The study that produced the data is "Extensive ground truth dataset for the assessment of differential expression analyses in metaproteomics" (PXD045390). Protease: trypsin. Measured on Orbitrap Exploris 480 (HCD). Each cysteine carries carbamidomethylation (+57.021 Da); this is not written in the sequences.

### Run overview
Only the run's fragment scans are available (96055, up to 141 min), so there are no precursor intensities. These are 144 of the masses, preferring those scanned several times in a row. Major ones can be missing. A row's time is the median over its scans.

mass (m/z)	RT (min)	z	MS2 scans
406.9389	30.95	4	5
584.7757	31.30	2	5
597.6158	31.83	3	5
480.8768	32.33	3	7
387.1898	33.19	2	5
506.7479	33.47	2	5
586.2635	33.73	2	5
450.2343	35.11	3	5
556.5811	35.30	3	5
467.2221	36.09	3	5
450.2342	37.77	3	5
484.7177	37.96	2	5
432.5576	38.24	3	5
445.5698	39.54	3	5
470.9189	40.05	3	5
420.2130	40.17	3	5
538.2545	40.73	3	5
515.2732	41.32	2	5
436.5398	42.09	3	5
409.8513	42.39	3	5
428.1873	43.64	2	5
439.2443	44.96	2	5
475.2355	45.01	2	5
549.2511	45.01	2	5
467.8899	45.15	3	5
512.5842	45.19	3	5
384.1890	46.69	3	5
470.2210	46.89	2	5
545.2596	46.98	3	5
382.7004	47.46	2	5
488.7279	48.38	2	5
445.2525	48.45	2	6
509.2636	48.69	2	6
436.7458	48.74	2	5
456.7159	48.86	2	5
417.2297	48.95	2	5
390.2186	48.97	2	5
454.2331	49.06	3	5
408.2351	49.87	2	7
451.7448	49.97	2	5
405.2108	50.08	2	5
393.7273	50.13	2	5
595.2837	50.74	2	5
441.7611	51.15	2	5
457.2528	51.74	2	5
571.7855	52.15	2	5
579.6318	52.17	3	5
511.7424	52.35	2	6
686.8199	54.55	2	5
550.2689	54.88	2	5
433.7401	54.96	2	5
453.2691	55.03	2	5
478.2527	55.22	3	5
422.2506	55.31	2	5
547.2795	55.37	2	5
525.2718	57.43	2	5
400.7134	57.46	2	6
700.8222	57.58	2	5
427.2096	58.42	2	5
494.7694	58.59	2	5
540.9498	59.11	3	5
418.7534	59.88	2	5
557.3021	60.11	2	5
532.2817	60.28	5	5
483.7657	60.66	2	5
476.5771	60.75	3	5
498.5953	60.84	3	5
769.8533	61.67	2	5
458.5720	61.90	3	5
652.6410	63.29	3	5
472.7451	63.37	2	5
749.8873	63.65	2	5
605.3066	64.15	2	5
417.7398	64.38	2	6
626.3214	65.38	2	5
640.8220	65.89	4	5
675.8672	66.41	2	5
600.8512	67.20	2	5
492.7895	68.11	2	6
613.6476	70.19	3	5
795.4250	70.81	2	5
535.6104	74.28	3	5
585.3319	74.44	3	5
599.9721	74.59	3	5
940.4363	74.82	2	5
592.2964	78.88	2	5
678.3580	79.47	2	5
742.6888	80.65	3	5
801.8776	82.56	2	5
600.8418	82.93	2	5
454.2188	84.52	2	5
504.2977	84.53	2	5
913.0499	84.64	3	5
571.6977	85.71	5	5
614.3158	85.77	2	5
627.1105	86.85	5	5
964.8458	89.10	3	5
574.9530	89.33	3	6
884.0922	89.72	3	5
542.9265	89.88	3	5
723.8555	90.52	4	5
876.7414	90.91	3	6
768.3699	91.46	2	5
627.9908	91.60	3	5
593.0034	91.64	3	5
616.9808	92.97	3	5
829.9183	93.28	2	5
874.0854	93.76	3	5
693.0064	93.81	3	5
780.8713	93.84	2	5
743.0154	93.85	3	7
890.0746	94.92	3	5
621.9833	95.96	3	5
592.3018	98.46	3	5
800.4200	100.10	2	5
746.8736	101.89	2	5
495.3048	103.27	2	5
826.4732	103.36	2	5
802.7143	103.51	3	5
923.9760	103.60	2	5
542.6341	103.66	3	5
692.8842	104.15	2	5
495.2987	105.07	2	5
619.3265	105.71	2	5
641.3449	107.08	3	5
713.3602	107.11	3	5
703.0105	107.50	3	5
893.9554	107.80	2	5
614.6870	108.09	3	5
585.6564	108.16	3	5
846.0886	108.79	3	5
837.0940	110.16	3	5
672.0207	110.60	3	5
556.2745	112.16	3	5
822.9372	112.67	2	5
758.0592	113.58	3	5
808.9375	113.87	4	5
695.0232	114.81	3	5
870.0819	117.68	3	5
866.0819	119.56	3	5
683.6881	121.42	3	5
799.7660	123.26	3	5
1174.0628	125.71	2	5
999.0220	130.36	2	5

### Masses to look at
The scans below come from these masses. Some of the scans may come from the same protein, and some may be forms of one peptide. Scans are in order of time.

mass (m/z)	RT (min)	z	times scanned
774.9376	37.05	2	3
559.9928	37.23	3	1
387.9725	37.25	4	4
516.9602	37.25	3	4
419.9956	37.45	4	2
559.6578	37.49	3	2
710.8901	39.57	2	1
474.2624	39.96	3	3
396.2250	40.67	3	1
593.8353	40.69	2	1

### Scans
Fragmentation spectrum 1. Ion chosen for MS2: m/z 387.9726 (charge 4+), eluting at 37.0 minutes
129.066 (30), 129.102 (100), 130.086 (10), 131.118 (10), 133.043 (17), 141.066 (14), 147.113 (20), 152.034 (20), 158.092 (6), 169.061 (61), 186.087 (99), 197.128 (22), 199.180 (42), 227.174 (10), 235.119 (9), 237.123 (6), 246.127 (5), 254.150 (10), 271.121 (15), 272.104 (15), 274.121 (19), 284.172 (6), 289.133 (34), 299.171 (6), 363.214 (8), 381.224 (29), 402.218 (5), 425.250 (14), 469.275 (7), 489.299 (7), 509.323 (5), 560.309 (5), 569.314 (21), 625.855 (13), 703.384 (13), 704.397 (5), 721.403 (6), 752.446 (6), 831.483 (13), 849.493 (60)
Peptide candidates:
#1 GQILCKPGSVKPHK: 99%
Source protein: Elongation factor Tu (tuf1, Q1MIE3, Rhizobium johnstonii)
Identified fragments:
129.066 30 ?
129.102 100 y1-H2O
130.086 10 y1-NH3
131.118 10 ?
133.043 17 immonium C(cam)
141.066 14 ?
147.113 20 y1
152.034 20 ?
158.092 6 a2
169.061 61 b2-NH3
186.087 99 b2
197.128 22 ?
199.180 42 int. IL-CO
227.174 10 int. IL
235.119 9 int. PH
237.123 6 ?
246.127 5 int. LC-CO
254.150 10 ?
271.121 15 ?
272.104 15 ?
274.121 19 int. LC
284.172 6 y2
289.133 34 int. CK
299.171 6 b3
363.214 8 y3-H2O
381.224 29 y3
402.218 5 int. LCK
425.250 14 y8^2
469.275 7 int. PGSVK
489.299 7 y9^2
509.323 5 y4
560.309 5 y10-H2O^2
569.314 21 y10^2
625.855 13 y11^2
703.384 13 ?
704.397 5 ?
721.403 6 ?
752.446 6 y7
831.483 13 y8-H2O
849.493 60 y8

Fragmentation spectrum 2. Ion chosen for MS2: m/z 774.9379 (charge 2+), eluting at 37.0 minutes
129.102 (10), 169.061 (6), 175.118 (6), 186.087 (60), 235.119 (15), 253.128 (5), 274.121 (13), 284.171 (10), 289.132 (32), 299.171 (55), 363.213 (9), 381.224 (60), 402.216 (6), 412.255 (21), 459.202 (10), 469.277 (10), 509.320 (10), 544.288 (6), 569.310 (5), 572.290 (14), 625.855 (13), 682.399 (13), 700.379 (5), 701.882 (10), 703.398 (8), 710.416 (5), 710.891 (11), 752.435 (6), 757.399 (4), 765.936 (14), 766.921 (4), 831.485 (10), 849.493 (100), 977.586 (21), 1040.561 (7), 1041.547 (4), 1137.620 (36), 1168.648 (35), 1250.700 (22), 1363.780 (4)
Same neutral mass as scan 1, at another charge and at about the same time. Shared peaks include that scan's b3, y2, y3, y4, y7, y8, y10^2 and y11^2.
Peptide candidates:
#1 GQILCKPGSVKPHK: 99%
Source protein: Elongation factor Tu (tuf1, Q1MIE3, Rhizobium johnstonii)
Identified fragments:
129.102 10 y1-H2O
169.061 6 b2-NH3
175.118 6 ?
186.087 60 b2
235.119 15 int. PH
253.128 5 ?
274.121 13 int. LC
284.171 10 y2
289.132 32 int. CK
299.171 55 b3
363.213 9 y3-H2O
381.224 60 y3
402.216 6 int. LCK
412.255 21 b4
459.202 10 ?
469.277 10 int. PGSVK
509.320 10 y4
544.288 6 a5
569.310 5 y10^2
572.290 14 b5
625.855 13 y11^2
682.399 13 y12^2
700.379 5 b6
701.882 10 b13^2
703.398 8 ?
710.416 5 ?
710.891 11 ?
752.435 6 y7
757.399 4 ?
765.936 14 prec-H2O^2
766.921 4 ?
831.485 10 y8-H2O
849.493 100 y8
977.586 21 y9
1040.561 7 b10
1041.547 4 ?
1137.620 36 y10
1168.648 35 b11
1250.700 22 y11
1363.780 4 y12

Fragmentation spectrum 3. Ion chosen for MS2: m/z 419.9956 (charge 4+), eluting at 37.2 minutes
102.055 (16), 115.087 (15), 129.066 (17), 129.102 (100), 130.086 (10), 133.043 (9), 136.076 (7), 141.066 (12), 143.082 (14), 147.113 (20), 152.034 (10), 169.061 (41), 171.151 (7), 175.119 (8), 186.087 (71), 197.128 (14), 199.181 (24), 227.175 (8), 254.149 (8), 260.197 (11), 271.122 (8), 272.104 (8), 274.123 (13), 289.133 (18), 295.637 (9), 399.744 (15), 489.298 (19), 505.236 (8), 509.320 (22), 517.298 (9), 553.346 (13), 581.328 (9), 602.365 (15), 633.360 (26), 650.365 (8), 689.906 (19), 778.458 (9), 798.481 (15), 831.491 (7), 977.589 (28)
Compared with scan 1, this peptide measures about 128.09 Da heavier. Shared peaks include that scan's b2 and y1. Shifted by that mass, divided by the ion's charge: scan 1's y3 to 509.32 (y4 here), y8 to 977.59 (y9 here), y8^2 to 489.30 (y9^2 here), y9^2 to 553.35 (y10^2 here), y11^2 to 689.91 (y12^2 here).
Peptide candidates:
#1 GQILCKPGSVKPHKK: 99%
Source protein: Elongation factor Tu (tuf1, Q1MIE3, Rhizobium johnstonii)
Identified fragments:
102.055 16 ?
115.087 15 ?
129.066 17 ?
129.102 100 y1-H2O
130.086 10 y1-NH3
133.043 9 immonium C(cam)
136.076 7 ?
141.066 12 ?
143.082 14 ?
147.113 20 y1
152.034 10 ?
169.061 41 b2-NH3
171.151 7 ?
175.119 8 ?
186.087 71 b2
197.128 14 ?
199.181 24 ?
227.175 8 ?
254.149 8 ?
260.197 11 ?
271.122 8 ?
272.104 8 ?
274.123 13 ?
289.133 18 ?
295.637 9 ?
399.744 15 ?
489.298 19 y9^2
505.236 8 ?
509.320 22 y4
517.298 9 ?
553.346 13 y10^2
581.328 9 ?
602.365 15 ?
633.360 26 b12^2
650.365 8 ?
689.906 19 y12^2
778.458 9 ?
798.481 15 ?
831.491 7 ?
977.589 28 y9

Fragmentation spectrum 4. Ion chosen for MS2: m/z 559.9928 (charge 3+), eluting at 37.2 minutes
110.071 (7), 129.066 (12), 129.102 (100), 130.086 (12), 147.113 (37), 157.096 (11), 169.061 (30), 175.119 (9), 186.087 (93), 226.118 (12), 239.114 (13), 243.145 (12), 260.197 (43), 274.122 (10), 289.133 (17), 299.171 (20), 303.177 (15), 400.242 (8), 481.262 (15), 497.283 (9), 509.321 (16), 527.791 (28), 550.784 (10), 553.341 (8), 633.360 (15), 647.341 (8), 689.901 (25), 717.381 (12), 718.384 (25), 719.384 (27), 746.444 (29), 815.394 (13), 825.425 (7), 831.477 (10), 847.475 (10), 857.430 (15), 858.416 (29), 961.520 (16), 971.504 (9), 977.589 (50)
Peptide candidates:
#1 GQILCKPGSVKPHKK with an M+1 precursor: 99%
Source protein: Elongation factor Tu (tuf1, Q1MIE3, Rhizobium johnstonii)
Identified fragments:
110.071 7 immonium H
129.066 12 ?
129.102 100 y1-H2O
130.086 12 y1-NH3
147.113 37 y1
157.096 11 ?
169.061 30 b2-NH3
175.119 9 ?
186.087 93 b2
226.118 12 ?
239.114 13 ?
243.145 12 ?
260.197 43 ?
274.122 10 int. LC
289.133 17 int. CK
299.171 20 b3
303.177 15 ?
400.242 8 ?
481.262 15 ?
497.283 9 ?
509.321 16 y4
527.791 28 ?
550.784 10 ?
553.341 8 y10^2
633.360 15 b12^2
647.341 8 ?
689.901 25 y12^2
717.381 12 ?
718.384 25 ?
719.384 27 ?
746.444 29 y13^2
815.394 13 ?
825.425 7 ?
831.477 10 ?
847.475 10 ?
857.430 15 ?
858.416 29 ?
961.520 16 ?
971.504 9 ?
977.589 50 y9

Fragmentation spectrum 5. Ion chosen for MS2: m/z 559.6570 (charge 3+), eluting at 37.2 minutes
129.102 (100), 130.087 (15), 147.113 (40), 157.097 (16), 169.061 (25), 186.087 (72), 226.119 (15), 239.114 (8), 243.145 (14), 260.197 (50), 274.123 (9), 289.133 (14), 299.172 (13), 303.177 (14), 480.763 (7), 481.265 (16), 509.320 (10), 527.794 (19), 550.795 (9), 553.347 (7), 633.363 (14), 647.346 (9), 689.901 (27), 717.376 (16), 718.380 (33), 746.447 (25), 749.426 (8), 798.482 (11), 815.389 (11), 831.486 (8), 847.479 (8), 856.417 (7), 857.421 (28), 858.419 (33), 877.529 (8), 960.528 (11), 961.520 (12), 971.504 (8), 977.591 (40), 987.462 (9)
Same neutral mass as scan 3, in a different charge state and at about the same time. Recurring here: that scan's b2, b12^2, y1, y4, y9, y10^2 and y12^2.
Peptide candidates:
#1 GQILCKPGSVKPHKK: 99%
Source protein: Elongation factor Tu (tuf1, Q1MIE3, Rhizobium johnstonii)
Identified fragments:
129.102 100 y1-H2O
130.087 15 y1-NH3
147.113 40 y1
157.097 16 ?
169.061 25 b2-NH3
186.087 72 b2
226.119 15 ?
239.114 8 ?
243.145 14 ?
260.197 50 ?
274.123 9 ?
289.133 14 ?
299.172 13 b3
303.177 14 ?
480.763 7 ?
481.265 16 ?
509.320 10 y4
527.794 19 ?
550.795 9 ?
553.347 7 y10^2
633.363 14 b12^2
647.346 9 ?
689.901 27 y12^2
717.376 16 ?
718.380 33 ?
746.447 25 y13^2
749.426 8 ?
798.482 11 ?
815.389 11 ?
831.486 8 ?
847.479 8 ?
856.417 7 ?
857.421 28 ?
858.419 33 ?
877.529 8 ?
960.528 11 ?
961.520 12 ?
971.504 8 ?
977.591 40 y9
987.462 9 ?

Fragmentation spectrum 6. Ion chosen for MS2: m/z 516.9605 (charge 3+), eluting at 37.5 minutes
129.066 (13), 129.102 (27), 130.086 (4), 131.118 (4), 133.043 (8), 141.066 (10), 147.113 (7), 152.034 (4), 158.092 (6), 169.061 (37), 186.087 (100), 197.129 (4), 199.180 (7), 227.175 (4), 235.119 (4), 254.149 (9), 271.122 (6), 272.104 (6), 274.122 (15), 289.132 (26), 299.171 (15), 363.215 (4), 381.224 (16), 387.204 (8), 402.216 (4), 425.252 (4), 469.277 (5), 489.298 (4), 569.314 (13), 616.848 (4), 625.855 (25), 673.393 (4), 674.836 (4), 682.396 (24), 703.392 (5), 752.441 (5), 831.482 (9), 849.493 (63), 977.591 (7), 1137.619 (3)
Same neutral mass as scan 2, at another charge and at about the same time. Shared peaks include scan 2's y3, y7, y8, y9, y10, y10^2, y11^2 and y12^2.
Peptide candidates:
#1 GQILCKPGSVKPHK: 99%
Source protein: Elongation factor Tu (tuf1, Q1MIE3, Rhizobium johnstonii)
Identified fragments:
129.066 13 ?
129.102 27 y1-H2O
130.086 4 y1-NH3
131.118 4 ?
133.043 8 immonium C(cam)
141.066 10 ?
147.113 7 y1
152.034 4 ?
158.092 6 a2
169.061 37 b2-NH3
186.087 100 b2
197.129 4 ?
199.180 7 int. IL-CO
227.175 4 int. IL
235.119 4 int. PH
254.149 9 ?
271.122 6 ?
272.104 6 ?
274.122 15 int. LC
289.132 26 int. CK
299.171 15 b3
363.215 4 y3-H2O
381.224 16 y3
387.204 8 int. ILC
402.216 4 int. LCK
425.252 4 y8^2
469.277 5 int. PGSVK
489.298 4 y9^2
569.314 13 y10^2
616.848 4 y11-H2O^2
625.855 25 y11^2
673.393 4 y12-H2O^2
674.836 4 ?
682.396 24 y12^2
703.392 5 ?
752.441 5 y7
831.482 9 y8-H2O
849.493 63 y8
977.591 7 y9
1137.619 3 y10

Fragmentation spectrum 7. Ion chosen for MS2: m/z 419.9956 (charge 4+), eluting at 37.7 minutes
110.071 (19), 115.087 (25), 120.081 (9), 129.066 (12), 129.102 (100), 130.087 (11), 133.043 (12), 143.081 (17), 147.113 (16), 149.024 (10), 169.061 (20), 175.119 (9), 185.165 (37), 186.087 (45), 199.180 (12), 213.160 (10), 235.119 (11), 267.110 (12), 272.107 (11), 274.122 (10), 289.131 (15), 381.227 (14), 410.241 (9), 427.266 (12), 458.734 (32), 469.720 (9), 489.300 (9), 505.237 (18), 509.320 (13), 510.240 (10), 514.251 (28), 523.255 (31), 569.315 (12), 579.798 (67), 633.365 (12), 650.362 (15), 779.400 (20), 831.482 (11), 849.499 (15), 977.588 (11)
Same precursor as scan 3 and at about the same time. Recurring here: that scan's b2, b12^2, y1, y4, y9 and y9^2.
Peptide candidates:
#1 GQILCKPGSVKPHKK: 90%
Source protein: Elongation factor Tu (tuf1, Q1MIE3, Rhizobium johnstonii)
Identified fragments:
110.071 19 immonium H
115.087 25 ?
120.081 9 ?
129.066 12 ?
129.102 100 y1-H2O
130.087 11 y1-NH3
133.043 12 immonium C(cam)
143.081 17 ?
147.113 16 y1
149.024 10 ?
169.061 20 b2-NH3
175.119 9 ?
185.165 37 ?
186.087 45 b2
199.180 12 ?
213.160 10 ?
235.119 11 ?
267.110 12 ?
272.107 11 ?
274.122 10 ?
289.131 15 ?
381.227 14 ?
410.241 9 ?
427.266 12 ?
458.734 32 ?
469.720 9 ?
489.300 9 y9^2
505.237 18 ?
509.320 13 y4
510.240 10 ?
514.251 28 ?
523.255 31 ?
569.315 12 ?
579.798 67 ?
633.365 12 b12^2
650.362 15 ?
779.400 20 ?
831.482 11 ?
849.499 15 ?
977.588 11 y9

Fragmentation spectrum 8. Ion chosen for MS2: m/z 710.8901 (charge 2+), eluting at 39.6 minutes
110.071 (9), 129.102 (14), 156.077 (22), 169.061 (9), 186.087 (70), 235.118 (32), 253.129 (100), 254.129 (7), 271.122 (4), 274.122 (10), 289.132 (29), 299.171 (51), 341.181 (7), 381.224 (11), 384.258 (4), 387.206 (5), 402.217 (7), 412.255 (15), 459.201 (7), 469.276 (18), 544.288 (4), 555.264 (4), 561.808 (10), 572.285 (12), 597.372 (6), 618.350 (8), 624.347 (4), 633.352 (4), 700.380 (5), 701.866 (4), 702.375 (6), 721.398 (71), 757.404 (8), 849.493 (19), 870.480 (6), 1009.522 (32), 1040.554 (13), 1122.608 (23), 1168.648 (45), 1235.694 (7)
Against scan 6, the neutral mass is about 128.09 Da lighter. Recurring here: scan 6's b2 and b3. Moved by the same mass: that scan's y3 to 253.13 (y2 here), y7 to 624.35 (y6 here), y8 to 721.40 (y7 here), y9 to 849.49 (y8 here), y10 to 1009.52 (y9 here).
Peptide candidates:
#1 GQILCKPGSVKPH: 99%
Source protein: Elongation factor Tu (tuf1, Q1MIE3, Rhizobium johnstonii)
Identified fragments:
110.071 9 immonium H
129.102 14 ?
156.077 22 y1
169.061 9 b2-NH3
186.087 70 b2
235.118 32 y2-H2O
253.129 100 y2
254.129 7 ?
271.122 4 ?
274.122 10 int. LC
289.132 29 int. CK
299.171 51 b3
341.181 7 int. PGSV
381.224 11 y3
384.258 4 a4
387.206 5 int. ILC
402.217 7 int. LCK
412.255 15 b4
459.201 7 ?
469.276 18 int. PGSVK
544.288 4 a5
555.264 4 b5-NH3
561.808 10 y10^2
572.285 12 b5
597.372 6 ?
618.350 8 y11^2
624.347 4 y6
633.352 4 b12^2
700.380 5 b6
701.866 4 ?
702.375 6 prec-NH3^2
721.398 71 y7
757.404 8 ?
849.493 19 y8
870.480 6 ?
1009.522 32 y9
1040.554 13 b10
1122.608 23 y10
1168.648 45 b11
1235.694 7 y11

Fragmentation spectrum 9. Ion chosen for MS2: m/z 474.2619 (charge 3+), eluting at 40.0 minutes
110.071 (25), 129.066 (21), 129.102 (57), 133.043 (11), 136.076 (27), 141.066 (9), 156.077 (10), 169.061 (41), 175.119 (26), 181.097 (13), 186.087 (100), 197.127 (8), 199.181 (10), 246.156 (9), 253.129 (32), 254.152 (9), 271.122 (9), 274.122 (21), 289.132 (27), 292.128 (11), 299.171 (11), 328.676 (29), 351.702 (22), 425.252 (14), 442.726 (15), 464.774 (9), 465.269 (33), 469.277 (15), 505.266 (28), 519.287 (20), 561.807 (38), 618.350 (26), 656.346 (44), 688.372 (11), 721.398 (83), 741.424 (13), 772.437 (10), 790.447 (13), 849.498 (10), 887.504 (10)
The same neutral mass as scan 8, in a different charge state and at about the same time. The peaks in common include that scan's b2, b3, y1, y2, y7, y8, y10^2 and y11^2.
Peptide candidates:
#1 GQILCKPGSVKPH: 99%
Source protein: Elongation factor Tu (tuf1, Q1MIE3, Rhizobium johnstonii)
Identified fragments:
110.071 25 immonium H
129.066 21 ?
129.102 57 ?
133.043 11 immonium C(cam)
136.076 27 ?
141.066 9 ?
156.077 10 y1
169.061 41 b2-NH3
175.119 26 ?
181.097 13 ?
186.087 100 b2
197.127 8 ?
199.181 10 ?
246.156 9 ?
253.129 32 y2
254.152 9 ?
271.122 9 ?
274.122 21 int. LC
289.132 27 int. CK
292.128 11 ?
299.171 11 b3
328.676 29 ?
351.702 22 ?
425.252 14 y8^2
442.726 15 ?
464.774 9 ?
465.269 33 ?
469.277 15 int. PGSVK
505.266 28 y9^2
519.287 20 ?
561.807 38 y10^2
618.350 26 y11^2
656.346 44 ?
688.372 11 ?
721.398 83 y7
741.424 13 ?
772.437 10 ?
790.447 13 ?
849.498 10 y8
887.504 10 ?

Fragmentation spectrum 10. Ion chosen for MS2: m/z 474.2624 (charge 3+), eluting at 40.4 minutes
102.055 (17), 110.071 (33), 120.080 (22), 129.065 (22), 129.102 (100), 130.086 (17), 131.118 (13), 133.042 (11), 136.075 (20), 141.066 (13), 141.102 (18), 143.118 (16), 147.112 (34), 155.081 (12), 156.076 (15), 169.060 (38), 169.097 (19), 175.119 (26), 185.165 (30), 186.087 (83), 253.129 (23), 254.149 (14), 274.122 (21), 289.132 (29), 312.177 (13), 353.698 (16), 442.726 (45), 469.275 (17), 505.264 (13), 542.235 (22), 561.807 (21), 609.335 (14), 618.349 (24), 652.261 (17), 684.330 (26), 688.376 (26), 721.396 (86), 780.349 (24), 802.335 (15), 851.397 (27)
Same neutral mass as scan 8, in a different charge state. Recurring here: scan 8's b2, y1, y2, y7, y10^2 and y11^2.
Peptide candidates:
#1 GQILCKPGSVKPH: 99%
Source protein: Elongation factor Tu (tuf1, Q1MIE3, Rhizobium johnstonii)
Identified fragments:
102.055 17 ?
110.071 33 immonium H
120.080 22 ?
129.065 22 ?
129.102 100 ?
130.086 17 ?
131.118 13 ?
133.042 11 immonium C(cam)
136.075 20 ?
141.066 13 ?
141.102 18 ?
143.118 16 ?
147.112 34 ?
155.081 12 ?
156.076 15 y1
169.060 38 b2-NH3
169.097 19 ?
175.119 26 ?
185.165 30 ?
186.087 83 b2
253.129 23 y2
254.149 14 ?
274.122 21 ?
289.132 29 ?
312.177 13 ?
353.698 16 ?
442.726 45 ?
469.275 17 int. PGSVK
505.264 13 y9^2
542.235 22 ?
561.807 21 y10^2
609.335 14 ?
618.349 24 y11^2
652.261 17 ?
684.330 26 ?
688.376 26 ?
721.396 86 y7
780.349 24 ?
802.335 15 ?
851.397 27 ?

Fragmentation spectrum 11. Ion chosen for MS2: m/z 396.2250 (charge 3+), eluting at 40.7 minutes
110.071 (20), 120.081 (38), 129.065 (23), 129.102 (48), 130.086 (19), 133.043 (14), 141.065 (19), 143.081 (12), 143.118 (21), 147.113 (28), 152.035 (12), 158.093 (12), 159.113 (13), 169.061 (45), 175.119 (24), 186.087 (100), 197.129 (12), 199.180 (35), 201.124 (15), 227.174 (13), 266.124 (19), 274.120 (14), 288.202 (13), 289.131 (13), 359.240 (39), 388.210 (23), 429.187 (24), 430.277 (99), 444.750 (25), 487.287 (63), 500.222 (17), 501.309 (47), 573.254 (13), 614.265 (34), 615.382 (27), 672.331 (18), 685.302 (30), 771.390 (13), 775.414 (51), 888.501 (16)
Compared with scan 9, the neutral mass is about 234.11 Da lighter. The peaks in common include scan 9's b2. Moved by the same mass, divided by the ion's charge: that scan's y7 to 487.29 (y5 here), y8 to 615.38 (y6 here), y9^2 to 388.21 (y7^2 here), y10^2 to 444.75 (y8^2 here).
Peptide candidates:
#1 GQILCKPGSVK: 99%
Source protein: Elongation factor Tu (tuf1, Q1MIE3, Rhizobium johnstonii)
Identified fragments:
110.071 20 ?
120.081 38 ?
129.065 23 ?
129.102 48 y1-H2O
130.086 19 y1-NH3
133.043 14 immonium C(cam)
141.065 19 ?
143.081 12 ?
143.118 21 ?
147.113 28 y1
152.035 12 ?
158.093 12 a2
159.113 13 ?
169.061 45 b2-NH3
175.119 24 ?
186.087 100 b2
197.129 12 ?
199.180 35 ?
201.124 15 ?
227.174 13 ?
266.124 19 ?
274.120 14 ?
288.202 13 ?
289.131 13 ?
359.240 39 ?
388.210 23 y7^2
429.187 24 ?
430.277 99 ?
444.750 25 y8^2
487.287 63 y5
500.222 17 ?
501.309 47 ?
573.254 13 ?
614.265 34 ?
615.382 27 y6
672.331 18 ?
685.302 30 ?
771.390 13 ?
775.414 51 y7
888.501 16 y8

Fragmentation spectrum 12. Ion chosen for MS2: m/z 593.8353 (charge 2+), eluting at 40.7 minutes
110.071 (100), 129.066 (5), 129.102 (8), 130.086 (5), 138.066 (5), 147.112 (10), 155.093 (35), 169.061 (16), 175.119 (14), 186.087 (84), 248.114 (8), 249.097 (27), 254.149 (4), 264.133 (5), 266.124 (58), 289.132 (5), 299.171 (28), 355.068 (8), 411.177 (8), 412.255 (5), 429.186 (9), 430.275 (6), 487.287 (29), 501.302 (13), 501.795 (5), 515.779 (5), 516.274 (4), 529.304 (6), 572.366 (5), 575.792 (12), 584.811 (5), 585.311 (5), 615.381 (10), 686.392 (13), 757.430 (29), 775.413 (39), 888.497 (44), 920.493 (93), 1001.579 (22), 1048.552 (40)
The same neutral mass as scan 11, in a different charge state and at about the same time. Recurring here: scan 11's b2, y1, y5, y6, y7 and y8.
Peptide candidates:
#1 GQILCKPGSVK: 99%
Source protein: Elongation factor Tu (tuf1, Q1MIE3, Rhizobium johnstonii)
Identified fragments:
110.071 100 ?
129.066 5 ?
129.102 8 y1-H2O
130.086 5 y1-NH3
138.066 5 ?
147.112 10 y1
155.093 35 ?
169.061 16 b2-NH3
175.119 14 ?
186.087 84 b2
248.114 8 ?
249.097 27 ?
254.149 4 ?
264.133 5 ?
266.124 58 ?
289.132 5 ?
299.171 28 b3
355.068 8 ?
411.177 8 ?
412.255 5 b4
429.186 9 ?
430.275 6 ?
487.287 29 y5
501.302 13 ?
501.795 5 ?
515.779 5 ?
516.274 4 ?
529.304 6 ?
572.366 5 ?
575.792 12 ?
584.811 5 ?
585.311 5 ?
615.381 10 y6
686.392 13 ?
757.430 29 ?
775.413 39 y7
888.497 44 y8
920.493 93 ?
1001.579 22 y9
1048.552 40 ?

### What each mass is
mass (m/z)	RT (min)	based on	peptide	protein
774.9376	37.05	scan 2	GQILCKPGSVKPHK	tuf1
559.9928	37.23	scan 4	GQILCKPGSVKPHKK with an M+1 precursor	tuf1
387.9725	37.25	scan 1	GQILCKPGSVKPHK	tuf1
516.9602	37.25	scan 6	GQILCKPGSVKPHK	tuf1
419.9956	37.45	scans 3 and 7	GQILCKPGSVKPHKK	tuf1
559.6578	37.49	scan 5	GQILCKPGSVKPHKK	tuf1
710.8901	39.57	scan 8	GQILCKPGSVKPH	tuf1
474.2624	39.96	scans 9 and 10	GQILCKPGSVKPH	tuf1
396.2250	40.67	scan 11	GQILCKPGSVK	tuf1
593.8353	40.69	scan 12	GQILCKPGSVK	tuf1

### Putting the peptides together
- Scans 1, 2, 3, 4, 5, 6, 7, 8, 9, 10, 11 and 12: 4 peptides of Elongation factor Tu (tuf1, Q1MIE3, Rhizobium johnstonii). These scans cover residues 287-301 of its 391 residues.